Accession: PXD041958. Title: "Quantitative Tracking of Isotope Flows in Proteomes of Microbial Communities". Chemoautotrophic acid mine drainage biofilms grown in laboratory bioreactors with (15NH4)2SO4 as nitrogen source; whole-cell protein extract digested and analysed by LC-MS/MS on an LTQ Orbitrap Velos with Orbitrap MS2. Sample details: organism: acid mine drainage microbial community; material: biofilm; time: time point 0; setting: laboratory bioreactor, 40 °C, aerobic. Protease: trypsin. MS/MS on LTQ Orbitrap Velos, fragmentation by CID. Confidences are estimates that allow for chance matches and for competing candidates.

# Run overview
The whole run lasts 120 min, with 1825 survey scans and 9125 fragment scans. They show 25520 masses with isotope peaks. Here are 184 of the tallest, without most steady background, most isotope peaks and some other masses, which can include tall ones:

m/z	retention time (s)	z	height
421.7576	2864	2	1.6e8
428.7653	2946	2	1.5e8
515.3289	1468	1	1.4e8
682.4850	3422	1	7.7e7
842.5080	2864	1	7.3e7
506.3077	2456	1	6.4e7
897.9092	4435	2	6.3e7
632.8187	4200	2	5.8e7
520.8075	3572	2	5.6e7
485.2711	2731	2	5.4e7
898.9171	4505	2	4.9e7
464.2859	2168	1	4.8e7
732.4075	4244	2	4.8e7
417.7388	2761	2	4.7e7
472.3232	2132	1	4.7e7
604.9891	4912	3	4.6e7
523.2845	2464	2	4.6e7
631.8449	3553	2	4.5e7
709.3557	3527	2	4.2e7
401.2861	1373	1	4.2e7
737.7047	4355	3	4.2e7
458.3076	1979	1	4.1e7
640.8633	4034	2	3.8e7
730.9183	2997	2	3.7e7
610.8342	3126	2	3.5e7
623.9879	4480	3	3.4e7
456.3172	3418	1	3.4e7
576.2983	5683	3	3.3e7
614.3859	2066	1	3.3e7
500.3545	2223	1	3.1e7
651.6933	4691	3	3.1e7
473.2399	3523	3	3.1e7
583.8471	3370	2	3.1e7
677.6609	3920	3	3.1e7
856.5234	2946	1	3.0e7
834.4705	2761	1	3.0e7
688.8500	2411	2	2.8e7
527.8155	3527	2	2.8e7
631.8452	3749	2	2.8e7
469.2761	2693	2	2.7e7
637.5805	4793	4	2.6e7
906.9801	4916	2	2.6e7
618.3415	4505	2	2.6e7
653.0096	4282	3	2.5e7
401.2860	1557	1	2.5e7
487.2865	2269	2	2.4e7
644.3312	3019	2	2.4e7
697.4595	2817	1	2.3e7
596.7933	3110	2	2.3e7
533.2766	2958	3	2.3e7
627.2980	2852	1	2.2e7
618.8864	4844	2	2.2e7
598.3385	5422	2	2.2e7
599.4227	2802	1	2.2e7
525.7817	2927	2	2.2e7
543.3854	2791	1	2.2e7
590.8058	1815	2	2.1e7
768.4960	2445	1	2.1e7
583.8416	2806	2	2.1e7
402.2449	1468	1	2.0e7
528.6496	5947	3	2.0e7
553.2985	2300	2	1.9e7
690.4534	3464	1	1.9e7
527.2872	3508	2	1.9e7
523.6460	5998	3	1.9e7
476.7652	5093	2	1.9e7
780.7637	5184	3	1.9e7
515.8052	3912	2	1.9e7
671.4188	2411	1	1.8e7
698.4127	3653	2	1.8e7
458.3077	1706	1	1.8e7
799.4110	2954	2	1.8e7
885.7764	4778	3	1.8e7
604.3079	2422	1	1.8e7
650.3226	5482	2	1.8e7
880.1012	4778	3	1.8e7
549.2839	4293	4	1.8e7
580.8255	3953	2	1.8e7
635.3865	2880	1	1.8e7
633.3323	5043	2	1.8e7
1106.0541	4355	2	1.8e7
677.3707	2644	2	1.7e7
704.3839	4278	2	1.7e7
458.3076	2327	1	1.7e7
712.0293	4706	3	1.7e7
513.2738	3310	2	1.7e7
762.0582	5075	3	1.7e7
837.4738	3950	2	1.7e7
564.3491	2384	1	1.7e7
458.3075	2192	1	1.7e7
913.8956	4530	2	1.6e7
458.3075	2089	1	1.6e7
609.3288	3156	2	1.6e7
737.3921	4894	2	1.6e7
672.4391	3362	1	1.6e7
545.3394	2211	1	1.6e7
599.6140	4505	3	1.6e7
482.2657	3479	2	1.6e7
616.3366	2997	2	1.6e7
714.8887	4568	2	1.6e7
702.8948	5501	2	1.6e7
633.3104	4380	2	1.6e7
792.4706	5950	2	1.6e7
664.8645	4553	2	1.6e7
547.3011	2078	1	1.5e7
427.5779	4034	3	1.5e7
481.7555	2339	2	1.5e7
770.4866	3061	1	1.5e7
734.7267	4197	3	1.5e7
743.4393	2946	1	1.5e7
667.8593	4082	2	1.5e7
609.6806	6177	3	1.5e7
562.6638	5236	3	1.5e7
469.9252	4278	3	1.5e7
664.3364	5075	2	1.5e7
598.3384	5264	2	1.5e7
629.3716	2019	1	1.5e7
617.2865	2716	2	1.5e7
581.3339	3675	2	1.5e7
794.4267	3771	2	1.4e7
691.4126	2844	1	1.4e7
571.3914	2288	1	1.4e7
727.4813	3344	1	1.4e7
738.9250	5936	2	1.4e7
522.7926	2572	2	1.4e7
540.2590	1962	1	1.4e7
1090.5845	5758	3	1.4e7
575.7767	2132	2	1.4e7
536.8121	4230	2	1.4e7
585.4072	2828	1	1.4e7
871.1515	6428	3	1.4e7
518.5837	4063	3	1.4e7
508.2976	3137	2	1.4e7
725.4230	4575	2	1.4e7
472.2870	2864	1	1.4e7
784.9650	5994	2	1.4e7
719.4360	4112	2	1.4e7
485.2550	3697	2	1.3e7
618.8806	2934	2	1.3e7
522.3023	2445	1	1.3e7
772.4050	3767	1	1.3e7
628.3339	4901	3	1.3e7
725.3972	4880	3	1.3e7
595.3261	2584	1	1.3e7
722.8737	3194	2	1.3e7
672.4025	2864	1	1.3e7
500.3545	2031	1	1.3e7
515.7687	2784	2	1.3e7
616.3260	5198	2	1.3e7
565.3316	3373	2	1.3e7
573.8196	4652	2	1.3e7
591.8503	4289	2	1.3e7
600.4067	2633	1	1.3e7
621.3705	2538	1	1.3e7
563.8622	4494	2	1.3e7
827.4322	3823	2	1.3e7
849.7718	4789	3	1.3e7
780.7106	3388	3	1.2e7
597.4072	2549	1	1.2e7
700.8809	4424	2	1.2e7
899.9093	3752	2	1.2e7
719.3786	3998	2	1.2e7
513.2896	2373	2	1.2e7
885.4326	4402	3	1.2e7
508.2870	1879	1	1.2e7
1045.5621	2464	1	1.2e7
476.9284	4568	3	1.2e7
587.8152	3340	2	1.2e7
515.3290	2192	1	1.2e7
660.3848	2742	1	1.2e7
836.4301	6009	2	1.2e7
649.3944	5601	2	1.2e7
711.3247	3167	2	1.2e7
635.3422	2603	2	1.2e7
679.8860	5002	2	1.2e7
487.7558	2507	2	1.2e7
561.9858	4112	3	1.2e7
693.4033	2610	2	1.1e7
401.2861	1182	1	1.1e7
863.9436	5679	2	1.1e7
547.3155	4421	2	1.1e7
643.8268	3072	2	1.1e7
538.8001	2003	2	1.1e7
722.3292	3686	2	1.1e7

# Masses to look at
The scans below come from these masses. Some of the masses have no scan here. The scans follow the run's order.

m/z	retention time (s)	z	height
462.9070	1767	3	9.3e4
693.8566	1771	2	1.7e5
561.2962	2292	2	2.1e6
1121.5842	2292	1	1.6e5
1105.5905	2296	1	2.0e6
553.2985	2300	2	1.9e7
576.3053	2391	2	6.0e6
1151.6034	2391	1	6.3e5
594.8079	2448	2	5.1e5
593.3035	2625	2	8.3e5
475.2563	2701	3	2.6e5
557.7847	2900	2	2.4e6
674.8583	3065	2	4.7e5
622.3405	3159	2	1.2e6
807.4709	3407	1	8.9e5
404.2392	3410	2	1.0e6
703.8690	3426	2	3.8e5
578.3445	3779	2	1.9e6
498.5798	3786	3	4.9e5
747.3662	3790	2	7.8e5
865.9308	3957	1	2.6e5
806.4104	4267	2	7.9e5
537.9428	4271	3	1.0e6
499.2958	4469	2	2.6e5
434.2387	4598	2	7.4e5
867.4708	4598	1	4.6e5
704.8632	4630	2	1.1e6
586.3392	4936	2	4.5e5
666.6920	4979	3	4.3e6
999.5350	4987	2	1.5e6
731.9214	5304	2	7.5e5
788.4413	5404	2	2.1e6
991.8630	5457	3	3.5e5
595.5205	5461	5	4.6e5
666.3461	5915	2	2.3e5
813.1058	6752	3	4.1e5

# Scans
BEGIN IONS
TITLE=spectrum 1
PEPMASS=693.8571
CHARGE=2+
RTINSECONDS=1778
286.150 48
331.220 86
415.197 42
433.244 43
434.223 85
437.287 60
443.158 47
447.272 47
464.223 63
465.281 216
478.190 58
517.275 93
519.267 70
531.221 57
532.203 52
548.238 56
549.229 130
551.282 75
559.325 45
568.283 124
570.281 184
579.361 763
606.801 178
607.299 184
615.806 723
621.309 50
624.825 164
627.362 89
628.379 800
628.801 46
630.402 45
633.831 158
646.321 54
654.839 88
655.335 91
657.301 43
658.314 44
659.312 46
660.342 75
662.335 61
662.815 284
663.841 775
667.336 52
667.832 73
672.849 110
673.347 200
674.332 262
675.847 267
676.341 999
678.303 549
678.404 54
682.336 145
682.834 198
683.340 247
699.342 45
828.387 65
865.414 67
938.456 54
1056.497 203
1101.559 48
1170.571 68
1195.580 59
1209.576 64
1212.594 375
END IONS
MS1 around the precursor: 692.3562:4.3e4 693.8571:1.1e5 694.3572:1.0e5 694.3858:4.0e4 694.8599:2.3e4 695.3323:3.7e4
Suggested sequence: REEVQGEVERR (confidence 0.85)
Assignments: 286.15 is b2; 331.22 is y2; 415.20 is b3; 464.22 is b8 2+; 551.28 is y9 2+; 559.33 is y4; 606.80 is b10 2+; 607.30 is y10-NH3 2+; 615.81 is y10 2+; 699.34 is b6; 828.39 is b7; 1056.50 is b9; 1101.56 is y9; 1195.58 is b10-NH3; 1212.59 is b10

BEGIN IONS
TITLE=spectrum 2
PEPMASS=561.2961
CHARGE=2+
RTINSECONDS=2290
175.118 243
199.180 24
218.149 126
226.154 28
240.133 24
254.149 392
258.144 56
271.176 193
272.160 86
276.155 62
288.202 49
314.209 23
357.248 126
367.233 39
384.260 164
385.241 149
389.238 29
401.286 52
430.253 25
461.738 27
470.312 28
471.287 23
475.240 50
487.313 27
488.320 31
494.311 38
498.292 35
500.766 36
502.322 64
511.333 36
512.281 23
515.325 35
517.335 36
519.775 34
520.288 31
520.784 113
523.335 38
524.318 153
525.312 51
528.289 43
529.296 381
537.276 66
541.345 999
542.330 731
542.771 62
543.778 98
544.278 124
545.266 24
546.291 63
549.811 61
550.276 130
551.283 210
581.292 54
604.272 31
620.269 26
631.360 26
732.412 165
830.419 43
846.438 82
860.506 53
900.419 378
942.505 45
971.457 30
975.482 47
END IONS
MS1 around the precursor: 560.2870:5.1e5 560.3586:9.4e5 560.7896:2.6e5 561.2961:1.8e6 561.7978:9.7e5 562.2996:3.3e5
Suggested sequence: M[Oxidation]NKTELIEK (confidence 0.90)
Assignments: 258.14 is y2-H2O; 276.16 is y2; 389.24 is y3; 502.32 is y4; 529.30 is p-CH4SO 2+; 620.27 is b5; 631.36 is y5; 732.41 is y6; 846.44 is b7; 860.51 is y7; 975.48 is b8

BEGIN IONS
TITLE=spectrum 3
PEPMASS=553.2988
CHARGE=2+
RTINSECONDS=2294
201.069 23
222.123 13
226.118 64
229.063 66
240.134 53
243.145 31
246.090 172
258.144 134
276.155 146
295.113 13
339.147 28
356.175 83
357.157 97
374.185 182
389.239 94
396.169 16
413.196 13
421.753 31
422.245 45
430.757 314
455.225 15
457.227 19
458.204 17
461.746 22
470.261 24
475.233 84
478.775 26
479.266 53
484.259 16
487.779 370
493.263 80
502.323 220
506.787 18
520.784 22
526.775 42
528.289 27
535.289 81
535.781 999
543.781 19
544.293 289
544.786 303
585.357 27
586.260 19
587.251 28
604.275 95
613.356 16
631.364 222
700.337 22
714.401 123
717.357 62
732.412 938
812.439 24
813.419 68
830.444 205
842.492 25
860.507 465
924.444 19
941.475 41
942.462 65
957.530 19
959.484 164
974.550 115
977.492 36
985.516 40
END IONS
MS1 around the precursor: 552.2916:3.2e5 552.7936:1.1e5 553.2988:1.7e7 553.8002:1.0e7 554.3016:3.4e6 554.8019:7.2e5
Relative to scan 2, this peptide measures about 15.99 Da lighter. The peaks in common include scan 2's y2, y3, y4, y5, y6 and y7. Shifted by that mass: that scan's b5 to 604.28, b7 to 830.44, b8 to 959.48.
Suggested sequence: MNKTELIEK (confidence 0.99)
Assignments: 229.06 is b2-NH3; 243.15 is internal-NK; 246.09 is b2; 258.14 is y2-H2O; 276.16 is y2; 356.18 is b3-H2O; 357.16 is b3-NH3; 374.19 is b3; 389.24 is y3; 421.75 is y7-H2O 2+; 422.25 is y7-NH3 2+; 430.76 is y7 2+; 457.23 is b4-H2O; 458.20 is b4-NH3; 475.23 is b4; 478.78 is y8-H2O 2+; 479.27 is y8-NH3 2+; 487.78 is y8 2+; 502.32 is y4; 544.29 is p-H2O 2+; 544.79 is p-NH3 2+; 586.26 is b5-H2O; 587.25 is b5-NH3; 604.28 is b5; 613.36 is y5-H2O; 631.36 is y5; 700.34 is b6-NH3; 714.40 is y6-H2O; 717.36 is b6; 732.41 is y6; 812.44 is b7-H2O; 813.42 is b7-NH3; 830.44 is b7; 842.49 is y7-H2O; 860.51 is y7; 941.48 is b8-H2O; 942.46 is b8-NH3; 957.53 is y8-NH3; 959.48 is b8; 974.55 is y8

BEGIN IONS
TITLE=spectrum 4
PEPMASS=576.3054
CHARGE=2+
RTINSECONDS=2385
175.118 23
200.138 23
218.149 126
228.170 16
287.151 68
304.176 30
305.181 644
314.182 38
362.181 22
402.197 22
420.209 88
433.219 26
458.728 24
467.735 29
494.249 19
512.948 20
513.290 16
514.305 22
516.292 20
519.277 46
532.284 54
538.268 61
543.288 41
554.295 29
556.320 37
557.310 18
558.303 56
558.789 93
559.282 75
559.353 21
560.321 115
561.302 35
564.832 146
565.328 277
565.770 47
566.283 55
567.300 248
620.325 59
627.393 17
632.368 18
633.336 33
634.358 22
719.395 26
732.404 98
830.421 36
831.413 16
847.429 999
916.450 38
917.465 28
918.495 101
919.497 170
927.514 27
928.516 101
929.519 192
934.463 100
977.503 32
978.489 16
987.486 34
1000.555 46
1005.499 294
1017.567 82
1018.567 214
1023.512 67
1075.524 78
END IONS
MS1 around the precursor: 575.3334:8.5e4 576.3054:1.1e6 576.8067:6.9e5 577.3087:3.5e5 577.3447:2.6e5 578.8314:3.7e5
Suggested sequence: FREVTVDSAK (confidence 0.99)
Assignments: 200.14 is y2-H2O; 218.15 is y2; 287.15 is b2-NH3; 304.18 is b2; 305.18 is y3; 402.20 is y4-H2O; 420.21 is y4; 433.22 is b3; 458.73 is b8-H2O 2+; 467.74 is b8 2+; 494.25 is b9-H2O 2+; 519.28 is y5; 532.28 is b4; 567.30 is p-H2O 2+; 620.33 is y6; 633.34 is b5; 719.40 is y7; 732.40 is b6; 830.42 is y8-H2O; 831.41 is y8-NH3; 847.43 is b7; 916.45 is b8-H2O; 934.46 is b8; 977.50 is a9; 987.49 is b9-H2O; 1005.50 is b9

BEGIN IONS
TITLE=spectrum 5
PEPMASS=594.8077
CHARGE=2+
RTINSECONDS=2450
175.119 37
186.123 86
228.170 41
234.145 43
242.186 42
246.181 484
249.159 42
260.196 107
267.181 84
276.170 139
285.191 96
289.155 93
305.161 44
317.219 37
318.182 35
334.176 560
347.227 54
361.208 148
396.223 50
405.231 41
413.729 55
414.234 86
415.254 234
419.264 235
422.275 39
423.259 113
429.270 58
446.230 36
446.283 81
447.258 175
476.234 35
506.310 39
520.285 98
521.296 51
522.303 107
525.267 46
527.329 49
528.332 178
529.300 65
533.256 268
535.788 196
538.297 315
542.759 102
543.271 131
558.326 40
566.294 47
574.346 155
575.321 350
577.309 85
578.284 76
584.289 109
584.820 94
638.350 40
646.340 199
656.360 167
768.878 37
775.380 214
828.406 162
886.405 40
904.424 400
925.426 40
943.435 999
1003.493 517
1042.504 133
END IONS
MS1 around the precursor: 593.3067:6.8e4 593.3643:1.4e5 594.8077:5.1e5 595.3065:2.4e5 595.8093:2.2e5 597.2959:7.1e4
Suggested sequence: GKVEEIGDDVK (confidence 0.99)
Assignments: 186.12 is b2; 228.17 is y2-H2O; 246.18 is y2; 267.18 is b3-H2O; 285.19 is b3; 361.21 is y3; 396.22 is b4-H2O; 414.23 is b4; 476.23 is y4; 525.27 is b5-H2O; 533.26 is y5; 543.27 is b5; 566.29 is y10 2+; 638.35 is b6-H2O; 646.34 is y6; 656.36 is b6; 775.38 is y7; 828.41 is b8; 886.41 is y8-H2O; 904.42 is y8; 925.43 is b9-H2O; 943.44 is b9; 1003.49 is y9; 1042.50 is b10

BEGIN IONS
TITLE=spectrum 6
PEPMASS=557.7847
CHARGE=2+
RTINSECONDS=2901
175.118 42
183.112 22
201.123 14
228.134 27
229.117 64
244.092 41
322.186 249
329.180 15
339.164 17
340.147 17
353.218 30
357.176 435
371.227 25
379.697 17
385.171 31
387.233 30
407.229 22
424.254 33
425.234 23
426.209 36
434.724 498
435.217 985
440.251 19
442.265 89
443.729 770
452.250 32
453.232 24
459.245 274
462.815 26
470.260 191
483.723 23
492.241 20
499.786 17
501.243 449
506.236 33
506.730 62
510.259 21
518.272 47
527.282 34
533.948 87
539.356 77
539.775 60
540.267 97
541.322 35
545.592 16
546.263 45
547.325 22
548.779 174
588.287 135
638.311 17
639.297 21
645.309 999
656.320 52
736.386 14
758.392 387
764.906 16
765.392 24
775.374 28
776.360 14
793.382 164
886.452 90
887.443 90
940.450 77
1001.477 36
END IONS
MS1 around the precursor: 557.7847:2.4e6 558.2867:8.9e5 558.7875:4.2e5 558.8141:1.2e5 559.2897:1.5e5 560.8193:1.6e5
Suggested sequence: IN[Deamidated]QLGEHFR (confidence 0.99)
Assignments: 175.12 is y1; 201.12 is a2; 229.12 is b2; 244.09 is internal-N[Deamidated]Q; 322.19 is y2; 329.18 is a3; 339.16 is b3-H2O; 340.15 is b3-NH3; 357.18 is b3; 379.70 is y6 2+; 434.72 is y7-H2O 2+; 435.22 is y7-NH3 2+; 442.27 is a4; 443.73 is y7 2+; 452.25 is b4-H2O; 453.23 is b4-NH3; 459.25 is y3; 470.26 is b4; 492.24 is y8-H2O 2+; 501.24 is y8 2+; 510.26 is b5-NH3; 527.28 is b5; 548.78 is p-H2O 2+; 588.29 is y4; 638.31 is b6-H2O; 639.30 is b6-NH3; 645.31 is y5; 656.32 is b6; 758.39 is y6; 765.39 is a7; 775.37 is b7-H2O; 776.36 is b7-NH3; 793.38 is b7; 886.45 is y7; 940.45 is b8; 1001.48 is y8

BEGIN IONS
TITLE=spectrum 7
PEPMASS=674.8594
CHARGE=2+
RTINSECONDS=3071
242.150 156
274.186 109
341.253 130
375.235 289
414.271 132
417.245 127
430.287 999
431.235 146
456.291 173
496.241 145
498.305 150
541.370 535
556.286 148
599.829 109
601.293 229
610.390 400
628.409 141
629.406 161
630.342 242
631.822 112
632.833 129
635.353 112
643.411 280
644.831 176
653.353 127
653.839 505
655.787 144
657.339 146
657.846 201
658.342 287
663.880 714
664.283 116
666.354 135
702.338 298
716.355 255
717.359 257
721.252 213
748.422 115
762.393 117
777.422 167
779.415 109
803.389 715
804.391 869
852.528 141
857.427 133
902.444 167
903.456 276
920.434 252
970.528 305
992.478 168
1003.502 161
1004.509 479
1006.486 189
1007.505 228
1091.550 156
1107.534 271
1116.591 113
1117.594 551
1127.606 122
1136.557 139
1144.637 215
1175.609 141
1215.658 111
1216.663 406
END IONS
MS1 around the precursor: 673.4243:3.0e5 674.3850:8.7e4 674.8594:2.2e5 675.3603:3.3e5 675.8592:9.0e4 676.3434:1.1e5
Suggested sequence: LKTYELPEAQ[Deamidated]R (confidence 0.30)
Assignments: 601.29 is y5; 666.35 is p-NH3 2+; 748.42 is b6; 1006.49 is y8; 1107.53 is y9

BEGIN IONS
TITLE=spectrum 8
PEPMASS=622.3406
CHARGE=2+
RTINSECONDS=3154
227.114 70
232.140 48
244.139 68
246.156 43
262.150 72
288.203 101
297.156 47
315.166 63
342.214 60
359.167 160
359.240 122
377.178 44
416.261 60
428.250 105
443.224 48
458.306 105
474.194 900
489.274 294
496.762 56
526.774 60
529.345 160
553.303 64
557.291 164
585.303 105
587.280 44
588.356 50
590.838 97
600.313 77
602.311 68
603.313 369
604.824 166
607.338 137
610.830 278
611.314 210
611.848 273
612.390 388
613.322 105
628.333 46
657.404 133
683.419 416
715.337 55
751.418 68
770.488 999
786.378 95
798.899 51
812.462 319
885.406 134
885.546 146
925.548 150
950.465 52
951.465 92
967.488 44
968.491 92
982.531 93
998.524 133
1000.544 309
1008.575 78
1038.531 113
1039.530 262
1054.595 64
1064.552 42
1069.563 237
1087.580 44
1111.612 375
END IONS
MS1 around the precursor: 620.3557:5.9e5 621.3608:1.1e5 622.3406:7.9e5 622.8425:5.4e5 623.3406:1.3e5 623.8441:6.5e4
Suggested sequence: SRDDLQAVIAR (confidence 0.99)
Assignments: 227.11 is b2-NH3; 244.14 is b2; 246.16 is y2; 342.21 is y3-NH3; 359.17 is b3; 359.24 is y3; 443.22 is b8 2+; 458.31 is y4; 474.19 is b4; 526.77 is b10-NH3 2+; 529.35 is y5; 587.28 is b5; 657.40 is y6; 715.34 is b6; 770.49 is y7; 786.38 is b7; 982.53 is y9-H2O; 998.52 is b9; 1000.54 is y9; 1069.56 is b10

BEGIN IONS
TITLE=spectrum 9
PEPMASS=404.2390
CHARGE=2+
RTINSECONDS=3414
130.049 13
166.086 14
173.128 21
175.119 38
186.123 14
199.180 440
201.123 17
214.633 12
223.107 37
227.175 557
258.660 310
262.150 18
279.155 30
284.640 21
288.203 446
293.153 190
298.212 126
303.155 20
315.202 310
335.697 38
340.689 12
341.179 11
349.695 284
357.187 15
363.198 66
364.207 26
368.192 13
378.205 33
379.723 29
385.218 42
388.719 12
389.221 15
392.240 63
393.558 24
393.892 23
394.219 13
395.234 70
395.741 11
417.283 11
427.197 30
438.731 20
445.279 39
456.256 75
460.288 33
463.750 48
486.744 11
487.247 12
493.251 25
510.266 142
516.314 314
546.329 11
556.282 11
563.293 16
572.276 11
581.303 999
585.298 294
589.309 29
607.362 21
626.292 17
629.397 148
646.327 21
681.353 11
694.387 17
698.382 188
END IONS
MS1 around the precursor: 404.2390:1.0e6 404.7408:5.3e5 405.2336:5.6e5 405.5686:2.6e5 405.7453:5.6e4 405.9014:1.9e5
Suggested sequence: LLAFTSR (confidence 0.99)
Assignments: 175.12 is y1; 199.18 is a2; 227.18 is b2; 262.15 is y2; 298.21 is b3; 363.20 is y3; 395.23 is p-H2O 2+; 417.28 is a4; 445.28 is b4; 510.27 is y4; 546.33 is b5; 563.29 is y5-H2O; 581.30 is y5; 694.39 is y6

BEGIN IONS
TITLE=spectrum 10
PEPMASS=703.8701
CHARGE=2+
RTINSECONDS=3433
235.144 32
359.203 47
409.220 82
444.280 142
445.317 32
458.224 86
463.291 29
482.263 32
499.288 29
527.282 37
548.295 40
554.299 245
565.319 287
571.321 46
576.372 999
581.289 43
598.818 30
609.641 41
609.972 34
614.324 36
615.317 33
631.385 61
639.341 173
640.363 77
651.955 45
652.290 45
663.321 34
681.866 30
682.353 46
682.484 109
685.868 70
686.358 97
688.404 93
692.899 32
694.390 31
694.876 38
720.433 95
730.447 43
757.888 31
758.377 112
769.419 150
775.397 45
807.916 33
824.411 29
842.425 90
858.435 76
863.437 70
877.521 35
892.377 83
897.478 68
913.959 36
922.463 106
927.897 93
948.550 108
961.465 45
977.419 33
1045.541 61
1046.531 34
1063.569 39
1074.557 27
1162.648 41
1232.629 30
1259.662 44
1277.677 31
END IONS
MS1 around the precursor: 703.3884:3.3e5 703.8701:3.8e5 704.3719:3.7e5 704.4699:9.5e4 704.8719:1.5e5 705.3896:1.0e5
Suggested sequence: LGENITVN[Deamidated]RFSR (confidence 0.80)
Assignments: 409.22 is y3; 499.29 is a5; 527.28 is b5; 548.30 is y4-NH3; 554.30 is y9 2+; 565.32 is y4; 663.32 is y5-NH3; 824.41 is b8-H2O; 842.43 is b8; 863.44 is y7-NH3; 1232.63 is b11

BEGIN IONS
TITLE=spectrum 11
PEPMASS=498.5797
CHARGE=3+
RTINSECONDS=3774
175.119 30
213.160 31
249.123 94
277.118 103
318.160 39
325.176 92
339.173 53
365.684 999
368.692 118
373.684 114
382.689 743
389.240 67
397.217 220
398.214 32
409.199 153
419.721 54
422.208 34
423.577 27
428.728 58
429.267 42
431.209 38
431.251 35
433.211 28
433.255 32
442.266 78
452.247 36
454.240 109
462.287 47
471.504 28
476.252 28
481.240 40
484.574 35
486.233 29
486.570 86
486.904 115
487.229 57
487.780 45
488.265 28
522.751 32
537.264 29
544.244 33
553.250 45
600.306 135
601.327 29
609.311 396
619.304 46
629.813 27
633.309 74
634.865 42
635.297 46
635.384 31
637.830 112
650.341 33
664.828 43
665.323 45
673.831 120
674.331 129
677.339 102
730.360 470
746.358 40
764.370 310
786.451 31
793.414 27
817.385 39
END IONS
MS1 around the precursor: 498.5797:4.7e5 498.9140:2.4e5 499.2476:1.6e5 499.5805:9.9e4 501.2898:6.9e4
Suggested sequence: FERPFSPEDLEK (confidence 0.99)
Assignments: 249.12 is a2; 277.12 is b2; 339.17 is b5 2+; 365.68 is y6 2+; 373.68 is b6-H2O 2+; 382.69 is b6 2+; 389.24 is y3; 409.20 is y7 2+; 422.21 is b7-H2O 2+; 522.75 is y9-NH3 2+; 544.24 is b9-H2O 2+; 553.25 is b9 2+; 600.31 is y10-H2O 2+; 609.31 is y10 2+; 633.31 is y5; 664.83 is y11-H2O 2+; 665.32 is y11-NH3 2+; 673.83 is y11 2+; 674.33 is y11 2+ isotope; 677.34 is b5; 730.36 is y6; 746.36 is b6-H2O; 764.37 is b6; 817.39 is y7

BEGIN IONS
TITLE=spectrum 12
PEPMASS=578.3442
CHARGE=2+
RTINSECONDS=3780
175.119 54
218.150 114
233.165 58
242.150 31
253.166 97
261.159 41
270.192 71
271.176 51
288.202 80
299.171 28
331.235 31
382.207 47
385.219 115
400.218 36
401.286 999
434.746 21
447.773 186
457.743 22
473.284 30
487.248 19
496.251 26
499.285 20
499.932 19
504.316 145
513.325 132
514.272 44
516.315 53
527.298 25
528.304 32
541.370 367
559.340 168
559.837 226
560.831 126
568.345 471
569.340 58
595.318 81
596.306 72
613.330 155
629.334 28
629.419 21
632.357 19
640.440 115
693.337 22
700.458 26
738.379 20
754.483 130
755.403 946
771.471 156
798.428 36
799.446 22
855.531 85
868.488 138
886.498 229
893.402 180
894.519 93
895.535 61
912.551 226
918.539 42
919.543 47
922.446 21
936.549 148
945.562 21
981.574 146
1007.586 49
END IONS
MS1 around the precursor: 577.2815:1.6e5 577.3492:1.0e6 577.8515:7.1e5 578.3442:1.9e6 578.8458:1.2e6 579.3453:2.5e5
Suggested sequence: LRDAAIDILR (confidence 0.99)
Assignments: 175.12 is y1; 253.17 is b2-NH3; 270.19 is b2; 271.18 is y2-NH3; 288.20 is y2; 385.22 is b3; 401.29 is y3; 434.75 is b8 2+; 499.29 is y4-NH3; 516.32 is y4; 527.30 is b5; 569.34 is p-H2O 2+; 738.38 is b7-NH3; 755.40 is b7; 771.47 is y7; 868.49 is b8; 886.50 is y8; 981.57 is b9

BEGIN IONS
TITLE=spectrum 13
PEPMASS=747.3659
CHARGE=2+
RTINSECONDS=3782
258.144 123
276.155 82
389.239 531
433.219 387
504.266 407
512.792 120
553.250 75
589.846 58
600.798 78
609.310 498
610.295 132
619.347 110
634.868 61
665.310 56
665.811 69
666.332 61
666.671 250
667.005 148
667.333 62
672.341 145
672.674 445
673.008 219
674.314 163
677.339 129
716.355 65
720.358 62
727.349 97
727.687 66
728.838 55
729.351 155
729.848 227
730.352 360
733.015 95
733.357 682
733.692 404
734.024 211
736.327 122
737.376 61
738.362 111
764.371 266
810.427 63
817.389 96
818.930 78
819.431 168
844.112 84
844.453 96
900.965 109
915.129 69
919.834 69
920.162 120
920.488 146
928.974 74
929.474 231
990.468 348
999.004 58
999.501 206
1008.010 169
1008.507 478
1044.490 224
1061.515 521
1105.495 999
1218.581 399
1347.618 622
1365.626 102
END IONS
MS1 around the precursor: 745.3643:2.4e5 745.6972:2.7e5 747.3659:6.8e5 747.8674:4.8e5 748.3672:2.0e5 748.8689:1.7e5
Same neutral mass as scan 11, at another charge and at about the same time. The peaks in common include that scan's b5, b6, b9 2+, y3, y7 and y10 2+.
Suggested sequence: FERPFSPEDLEK (confidence 0.99)
Assignments: 258.14 is y2-H2O; 276.16 is y2; 389.24 is y3; 433.22 is b3; 504.27 is y4; 553.25 is b9 2+; 609.31 is y10 2+; 665.31 is b11-H2O 2+; 665.81 is b11-H2O 2+ isotope; 674.31 is b11 2+; 677.34 is b5; 738.36 is p-H2O 2+; 764.37 is b6; 817.39 is y7; 990.47 is b8; 1044.49 is y9-NH3; 1061.52 is y9; 1105.50 is b9; 1218.58 is b10; 1347.62 is b11

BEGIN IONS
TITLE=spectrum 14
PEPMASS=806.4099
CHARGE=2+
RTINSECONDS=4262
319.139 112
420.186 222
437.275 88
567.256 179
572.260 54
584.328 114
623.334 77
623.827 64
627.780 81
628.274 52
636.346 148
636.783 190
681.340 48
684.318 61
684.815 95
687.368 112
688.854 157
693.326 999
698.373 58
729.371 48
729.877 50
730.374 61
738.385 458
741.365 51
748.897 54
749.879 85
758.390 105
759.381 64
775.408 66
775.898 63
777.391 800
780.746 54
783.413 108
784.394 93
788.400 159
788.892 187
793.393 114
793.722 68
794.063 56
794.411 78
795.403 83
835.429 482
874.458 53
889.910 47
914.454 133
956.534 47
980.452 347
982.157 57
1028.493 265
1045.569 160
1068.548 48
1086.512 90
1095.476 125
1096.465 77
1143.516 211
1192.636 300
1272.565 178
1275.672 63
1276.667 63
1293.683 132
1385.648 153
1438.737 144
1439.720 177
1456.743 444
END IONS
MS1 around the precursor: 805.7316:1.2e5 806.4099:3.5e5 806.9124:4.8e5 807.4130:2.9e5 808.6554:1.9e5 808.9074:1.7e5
Suggested sequence: LIIEDNHPIFTYH (confidence 0.90); or IIIEDNHPLFTYH (confidence 0.10)
I/L variants: identical fragment masses.
Assignments, assuming the first: 319.14 is y2; 420.19 is y3; 567.26 is y4; 572.26 is y9 2+; 584.33 is b5; 627.78 is y10-H2O 2+; 628.27 is y10-NH3 2+; 636.78 is y10 2+; 681.34 is b6-NH3; 684.32 is y11-H2O 2+; 684.82 is y11-NH3 2+; 693.33 is y11 2+; 698.37 is b6; 759.38 is y6-H2O; 777.39 is y6; 835.43 is b7; 914.45 is y7; 1028.49 is y8; 1045.57 is b9; 1143.52 is y9; 1192.64 is b10; 1272.57 is y10; 1275.67 is b11-H2O; 1276.67 is b11-NH3; 1293.68 is b11; 1385.65 is y11; 1438.74 is b12-H2O; 1439.72 is b12-NH3; 1456.74 is b12

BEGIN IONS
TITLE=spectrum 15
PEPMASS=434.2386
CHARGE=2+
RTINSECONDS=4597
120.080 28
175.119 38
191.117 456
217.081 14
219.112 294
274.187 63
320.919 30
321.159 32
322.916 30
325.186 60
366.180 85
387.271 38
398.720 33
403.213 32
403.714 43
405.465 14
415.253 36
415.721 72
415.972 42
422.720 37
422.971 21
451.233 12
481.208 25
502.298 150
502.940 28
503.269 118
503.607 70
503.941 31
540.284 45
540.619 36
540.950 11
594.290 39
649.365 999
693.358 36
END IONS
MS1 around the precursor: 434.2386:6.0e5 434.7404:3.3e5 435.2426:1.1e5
Suggested sequence: AFFDIVR (confidence 0.99)
Assignments: 120.08 is imm F; 175.12 is y1; 191.12 is a2; 219.11 is b2; 274.19 is y2; 325.19 is y5 2+; 366.18 is b3; 387.27 is y3; 398.72 is y6 2+; 481.21 is b4; 502.30 is y4; 594.29 is b5; 649.37 is y5; 693.36 is b6

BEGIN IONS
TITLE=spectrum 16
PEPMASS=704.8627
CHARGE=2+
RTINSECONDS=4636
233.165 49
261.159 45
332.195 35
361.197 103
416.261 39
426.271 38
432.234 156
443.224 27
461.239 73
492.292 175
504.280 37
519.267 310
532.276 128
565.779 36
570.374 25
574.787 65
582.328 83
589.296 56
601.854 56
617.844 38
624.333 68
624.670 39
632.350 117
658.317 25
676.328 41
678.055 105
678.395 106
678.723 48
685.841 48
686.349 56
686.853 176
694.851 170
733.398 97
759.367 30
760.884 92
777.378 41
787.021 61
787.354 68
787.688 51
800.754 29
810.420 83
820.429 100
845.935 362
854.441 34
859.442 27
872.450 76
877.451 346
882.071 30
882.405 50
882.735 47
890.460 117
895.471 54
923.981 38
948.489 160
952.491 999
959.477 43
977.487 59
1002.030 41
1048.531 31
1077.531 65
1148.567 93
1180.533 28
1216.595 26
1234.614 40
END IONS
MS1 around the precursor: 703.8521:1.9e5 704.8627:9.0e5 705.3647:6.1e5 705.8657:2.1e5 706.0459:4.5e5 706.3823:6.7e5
Suggested sequence: LFAEAGSTLSAWR (confidence 0.99)
Assignments: 233.17 is a2; 261.16 is b2; 332.20 is b3; 361.20 is y2; 432.23 is y3; 443.22 is b4-H2O; 461.24 is b4; 504.28 is a5; 519.27 is y4; 532.28 is b5; 565.78 is y11-H2O 2+; 574.79 is y11 2+; 589.30 is b6; 632.35 is y5; 658.32 is b7-H2O; 676.33 is b7; 733.40 is y6; 759.37 is b8-H2O; 777.38 is b8; 820.43 is y7; 859.44 is y8-H2O; 872.45 is b9-H2O; 877.45 is y8; 890.46 is b9; 948.49 is y9; 959.48 is b10-H2O; 977.49 is b10; 1048.53 is b11; 1077.53 is y10; 1148.57 is y11; 1216.60 is b12-H2O; 1234.61 is b12

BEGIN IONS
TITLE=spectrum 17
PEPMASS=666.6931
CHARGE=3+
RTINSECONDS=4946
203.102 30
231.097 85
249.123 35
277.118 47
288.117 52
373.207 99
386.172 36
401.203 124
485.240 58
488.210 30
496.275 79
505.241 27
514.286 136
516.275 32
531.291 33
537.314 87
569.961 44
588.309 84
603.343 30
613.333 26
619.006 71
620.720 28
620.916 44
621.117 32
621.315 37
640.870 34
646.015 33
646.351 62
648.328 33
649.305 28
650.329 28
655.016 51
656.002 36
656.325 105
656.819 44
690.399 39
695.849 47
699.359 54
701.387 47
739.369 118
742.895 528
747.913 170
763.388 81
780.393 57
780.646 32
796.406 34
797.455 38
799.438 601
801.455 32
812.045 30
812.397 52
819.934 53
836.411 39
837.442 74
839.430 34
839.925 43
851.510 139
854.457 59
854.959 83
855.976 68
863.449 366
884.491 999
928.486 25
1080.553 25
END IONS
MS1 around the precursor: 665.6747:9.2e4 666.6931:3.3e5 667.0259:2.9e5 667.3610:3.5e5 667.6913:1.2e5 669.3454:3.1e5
Suggested sequence: TEGIIPALESSHAVAYALR (confidence 0.60)
Assignments: 203.10 is a2; 231.10 is b2; 288.12 is b3; 373.21 is a4; 401.20 is b4; 496.28 is b5-H2O; 514.29 is b5; 742.90 is y14 2+; 799.44 is y15 2+; 855.98 is y16 2+; 884.49 is y17 2+; 1080.55 is b11-H2O

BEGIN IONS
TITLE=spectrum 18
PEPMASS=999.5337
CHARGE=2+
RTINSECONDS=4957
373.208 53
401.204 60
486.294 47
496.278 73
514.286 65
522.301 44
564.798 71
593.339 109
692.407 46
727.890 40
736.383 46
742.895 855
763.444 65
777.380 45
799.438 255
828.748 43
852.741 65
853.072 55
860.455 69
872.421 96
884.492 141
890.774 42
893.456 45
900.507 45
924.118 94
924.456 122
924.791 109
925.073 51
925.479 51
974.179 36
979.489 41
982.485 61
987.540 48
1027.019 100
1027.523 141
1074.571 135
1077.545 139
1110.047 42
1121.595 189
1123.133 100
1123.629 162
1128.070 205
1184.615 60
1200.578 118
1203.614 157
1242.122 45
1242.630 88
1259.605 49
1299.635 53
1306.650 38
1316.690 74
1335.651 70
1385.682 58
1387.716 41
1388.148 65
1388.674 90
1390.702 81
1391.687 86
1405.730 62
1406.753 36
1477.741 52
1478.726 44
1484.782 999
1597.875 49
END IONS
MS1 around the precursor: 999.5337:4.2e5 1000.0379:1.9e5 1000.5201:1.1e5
Suggested sequence: TEGIIPALESSHAVAYALR (confidence 0.99)
Assignments: 373.21 is a4; 401.20 is b4; 486.29 is a5; 496.28 is b5-H2O; 514.29 is b5; 522.30 is y4; 593.34 is y5; 692.41 is y6; 742.90 is y14 2+; 763.44 is y7; 799.44 is y15 2+; 884.49 is y17 2+; 900.51 is y8; 987.54 is y9; 1074.57 is y10; 1203.61 is y11; 1306.65 is b13; 1316.69 is y12; 1387.72 is y13; 1405.73 is b14; 1484.78 is y14; 1597.88 is y15

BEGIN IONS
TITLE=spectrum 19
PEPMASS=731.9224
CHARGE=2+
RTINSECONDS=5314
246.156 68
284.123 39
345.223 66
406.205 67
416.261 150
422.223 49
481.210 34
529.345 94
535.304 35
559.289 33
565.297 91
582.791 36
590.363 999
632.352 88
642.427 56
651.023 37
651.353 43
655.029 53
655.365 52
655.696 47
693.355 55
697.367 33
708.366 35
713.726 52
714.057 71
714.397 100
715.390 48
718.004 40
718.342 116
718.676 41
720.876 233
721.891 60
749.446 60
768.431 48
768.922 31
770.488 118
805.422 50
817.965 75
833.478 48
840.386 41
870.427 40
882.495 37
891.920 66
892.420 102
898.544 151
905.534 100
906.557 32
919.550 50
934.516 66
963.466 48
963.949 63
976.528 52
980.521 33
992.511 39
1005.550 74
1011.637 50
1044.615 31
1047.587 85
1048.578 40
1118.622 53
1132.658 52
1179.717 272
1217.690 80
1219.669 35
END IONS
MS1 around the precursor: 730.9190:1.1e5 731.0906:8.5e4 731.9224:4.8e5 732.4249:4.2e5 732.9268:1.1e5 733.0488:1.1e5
Suggested sequence: GPEPALQQLLAVAR (confidence 0.99)
Assignments: 246.16 is y2; 284.12 is b3; 345.22 is y3; 416.26 is y4; 529.35 is y5; 565.30 is b6; 590.36 is y11 2+; 642.43 is y6; 693.36 is b7; 770.49 is y7; 898.54 is y8; 1011.64 is y9; 1047.59 is b10; 1118.62 is b11; 1179.72 is y11; 1217.69 is b12

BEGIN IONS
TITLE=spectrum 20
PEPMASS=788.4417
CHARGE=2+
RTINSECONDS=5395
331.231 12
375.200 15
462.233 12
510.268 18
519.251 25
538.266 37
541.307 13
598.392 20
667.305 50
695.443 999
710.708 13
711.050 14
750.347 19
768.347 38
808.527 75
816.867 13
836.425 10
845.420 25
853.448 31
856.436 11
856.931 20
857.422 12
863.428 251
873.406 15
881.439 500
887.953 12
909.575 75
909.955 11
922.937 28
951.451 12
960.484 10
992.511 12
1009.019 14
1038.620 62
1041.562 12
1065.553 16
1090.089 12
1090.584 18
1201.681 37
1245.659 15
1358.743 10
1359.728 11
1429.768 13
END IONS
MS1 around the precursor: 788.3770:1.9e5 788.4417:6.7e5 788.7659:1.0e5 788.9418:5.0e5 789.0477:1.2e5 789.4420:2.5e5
Suggested sequence: GGLFYETLPPGLLAK (confidence 0.99)
Assignments: 331.23 is y3; 375.20 is b4; 510.27 is a5; 538.27 is b5; 598.39 is y6; 667.31 is b6; 695.44 is y7; 750.35 is b7-H2O; 768.35 is b7; 808.53 is y8; 853.45 is a8; 863.43 is b8-H2O; 881.44 is b8; 909.58 is y9; 960.48 is b9-H2O; 1038.62 is y10; 1201.68 is y11; 1245.66 is b12; 1358.74 is b13; 1429.77 is b14

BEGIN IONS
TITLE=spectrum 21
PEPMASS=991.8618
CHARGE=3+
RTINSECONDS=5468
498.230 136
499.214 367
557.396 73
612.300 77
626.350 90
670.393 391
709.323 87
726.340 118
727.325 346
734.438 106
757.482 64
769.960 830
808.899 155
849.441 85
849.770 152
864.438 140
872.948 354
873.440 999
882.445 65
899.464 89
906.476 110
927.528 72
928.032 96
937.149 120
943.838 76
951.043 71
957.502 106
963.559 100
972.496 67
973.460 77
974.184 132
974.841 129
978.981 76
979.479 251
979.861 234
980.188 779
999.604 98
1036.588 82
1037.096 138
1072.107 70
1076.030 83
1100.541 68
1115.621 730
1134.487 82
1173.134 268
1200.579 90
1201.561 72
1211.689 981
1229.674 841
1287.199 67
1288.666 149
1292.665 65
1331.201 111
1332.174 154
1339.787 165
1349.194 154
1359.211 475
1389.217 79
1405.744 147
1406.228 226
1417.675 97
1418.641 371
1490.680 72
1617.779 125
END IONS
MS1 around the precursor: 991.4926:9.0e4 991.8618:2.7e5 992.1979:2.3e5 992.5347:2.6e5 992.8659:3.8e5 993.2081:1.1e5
Suggested sequence: QKGSDLDSAFASLDAKKPDIEAELALLK (confidence 0.99)
Assignments: 498.23 is b5-H2O; 499.21 is b5-NH3; 557.40 is y5; 612.30 is b6-NH3; 670.39 is y12 2+; 709.32 is b14-H2O 2+; 726.34 is b7-H2O; 727.33 is b7-NH3; 734.44 is y13 2+; 757.48 is y7; 769.96 is y14 2+; 808.90 is b16-H2O 2+; 872.95 is b17-H2O 2+; 873.44 is b17-NH3 2+; 906.48 is y26 3+; 927.53 is y17 2+; 928.03 is y17 2+ isotope; 978.98 is b19-H2O 2+; 979.48 is b19-NH3 2+; 999.60 is y9; 1036.59 is y19 2+; 1037.10 is y19 2+ isotope; 1072.11 is y20 2+; 1100.54 is b21-NH3 2+; 1115.62 is y21 2+; 1173.13 is y22 2+; 1200.58 is b23-NH3 2+; 1211.69 is y11; 1229.67 is y23 2+; 1287.20 is y24 2+; 1292.67 is b25-NH3 2+; 1339.79 is y12; 1349.19 is b26-NH3 2+; 1359.21 is y26 2+; 1405.74 is b27-NH3 2+; 1417.68 is b14-H2O; 1418.64 is b14-NH3; 1617.78 is b16-NH3

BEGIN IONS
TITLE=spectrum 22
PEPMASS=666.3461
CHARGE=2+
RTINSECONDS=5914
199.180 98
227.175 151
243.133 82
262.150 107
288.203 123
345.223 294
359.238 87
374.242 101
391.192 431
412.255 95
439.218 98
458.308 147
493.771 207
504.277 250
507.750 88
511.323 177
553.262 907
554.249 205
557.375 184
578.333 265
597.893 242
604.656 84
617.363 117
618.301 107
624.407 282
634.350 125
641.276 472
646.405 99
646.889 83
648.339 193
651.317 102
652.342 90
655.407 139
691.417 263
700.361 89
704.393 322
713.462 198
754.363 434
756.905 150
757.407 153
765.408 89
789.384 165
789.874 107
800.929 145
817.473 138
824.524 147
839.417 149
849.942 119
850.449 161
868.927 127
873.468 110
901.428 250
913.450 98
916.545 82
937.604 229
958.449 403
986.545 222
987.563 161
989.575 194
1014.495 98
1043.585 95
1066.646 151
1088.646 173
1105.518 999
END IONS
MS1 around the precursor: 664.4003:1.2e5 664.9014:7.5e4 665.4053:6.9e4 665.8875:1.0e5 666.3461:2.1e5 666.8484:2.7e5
Suggested sequence: LLFGFLSDYEK (confidence 0.99)
Assignments: 199.18 is a2; 227.18 is b2; 374.24 is b3; 439.22 is y3; 553.26 is y9 2+; 554.25 is y4; 578.33 is b5; 641.28 is y5; 691.42 is b6; 754.36 is y6; 901.43 is y7; 958.45 is y8; 1105.52 is y9

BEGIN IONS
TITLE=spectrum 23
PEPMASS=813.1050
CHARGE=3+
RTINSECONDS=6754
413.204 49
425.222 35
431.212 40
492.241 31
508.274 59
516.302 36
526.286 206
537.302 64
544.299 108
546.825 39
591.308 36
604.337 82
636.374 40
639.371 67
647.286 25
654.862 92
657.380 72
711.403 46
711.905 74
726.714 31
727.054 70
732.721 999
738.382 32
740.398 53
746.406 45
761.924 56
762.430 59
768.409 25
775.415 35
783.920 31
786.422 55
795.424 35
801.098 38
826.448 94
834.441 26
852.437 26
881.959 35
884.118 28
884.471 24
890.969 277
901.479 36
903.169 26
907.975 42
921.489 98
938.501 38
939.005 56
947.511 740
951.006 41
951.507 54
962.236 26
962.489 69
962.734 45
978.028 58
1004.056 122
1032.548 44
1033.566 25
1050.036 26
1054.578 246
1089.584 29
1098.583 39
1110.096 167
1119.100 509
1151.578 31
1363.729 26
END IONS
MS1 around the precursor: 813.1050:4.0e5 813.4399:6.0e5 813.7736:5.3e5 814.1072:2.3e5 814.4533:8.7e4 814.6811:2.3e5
Suggested sequence: SLETILEETLTDTQKVVYINK (confidence 0.99)
Assignments: 413.20 is b4-H2O; 431.21 is b4; 516.30 is a5; 526.29 is b5-H2O; 537.30 is y4; 544.30 is b5; 546.83 is y9 2+; 604.34 is y10 2+; 636.37 is y5; 639.37 is b6-H2O; 654.86 is y11 2+; 657.38 is b6; 711.40 is y12 2+; 711.91 is y12 2+ isotope; 746.41 is y19 3+; 761.92 is y13 2+; 762.43 is y13 2+ isotope; 768.41 is b7-H2O; 786.42 is b7; 826.45 is y14 2+; 881.96 is y15-H2O 2+; 890.97 is y15 2+; 901.48 is b16 2+; 938.50 is y16-H2O 2+; 939.01 is y16-NH3 2+; 947.51 is y16 2+; 951.01 is b17 2+; 951.51 is b17 2+ isotope; 1004.06 is y17 2+; 1032.55 is b18 2+; 1054.58 is y18 2+; 1110.10 is y19-H2O 2+; 1119.10 is y19 2+

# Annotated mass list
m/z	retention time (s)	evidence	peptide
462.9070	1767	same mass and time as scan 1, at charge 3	REEVQGEVERR
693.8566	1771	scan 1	REEVQGEVERR
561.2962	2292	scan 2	M[Oxidation]NKTELIEK
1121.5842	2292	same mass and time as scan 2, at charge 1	M[Oxidation]NKTELIEK
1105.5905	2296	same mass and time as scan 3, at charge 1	MNKTELIEK
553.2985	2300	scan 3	MNKTELIEK
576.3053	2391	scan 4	FREVTVDSAK
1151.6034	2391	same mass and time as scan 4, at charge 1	FREVTVDSAK
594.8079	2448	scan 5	GKVEEIGDDVK
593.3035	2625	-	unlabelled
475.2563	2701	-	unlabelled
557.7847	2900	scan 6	IN[Deamidated]QLGEHFR
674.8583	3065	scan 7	LKTYELPEAQ[Deamidated]R (only a guess)
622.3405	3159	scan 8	SRDDLQAVIAR
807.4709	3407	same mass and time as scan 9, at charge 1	LLAFTSR
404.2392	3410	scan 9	LLAFTSR
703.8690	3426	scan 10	LGENITVN[Deamidated]RFSR (uncertain)
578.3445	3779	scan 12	LRDAAIDILR
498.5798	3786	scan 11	FERPFSPEDLEK
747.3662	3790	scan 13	FERPFSPEDLEK
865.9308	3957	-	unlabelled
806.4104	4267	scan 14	LIIEDNHPIFTYH
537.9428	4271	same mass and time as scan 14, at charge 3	LIIEDNHPIFTYH
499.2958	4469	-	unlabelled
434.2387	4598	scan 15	AFFDIVR
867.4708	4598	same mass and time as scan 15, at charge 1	AFFDIVR
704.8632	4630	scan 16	LFAEAGSTLSAWR
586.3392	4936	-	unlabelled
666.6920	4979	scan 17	TEGIIPALESSHAVAYALR (uncertain)
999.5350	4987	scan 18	TEGIIPALESSHAVAYALR
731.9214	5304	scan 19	GPEPALQQLLAVAR
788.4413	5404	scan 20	GGLFYETLPPGLLAK
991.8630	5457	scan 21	QKGSDLDSAFASLDAKKPDIEAELALLK
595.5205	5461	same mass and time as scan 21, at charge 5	QKGSDLDSAFASLDAKKPDIEAELALLK
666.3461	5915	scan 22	LLFGFLSDYEK
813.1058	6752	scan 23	SLETILEETLTDTQKVVYINK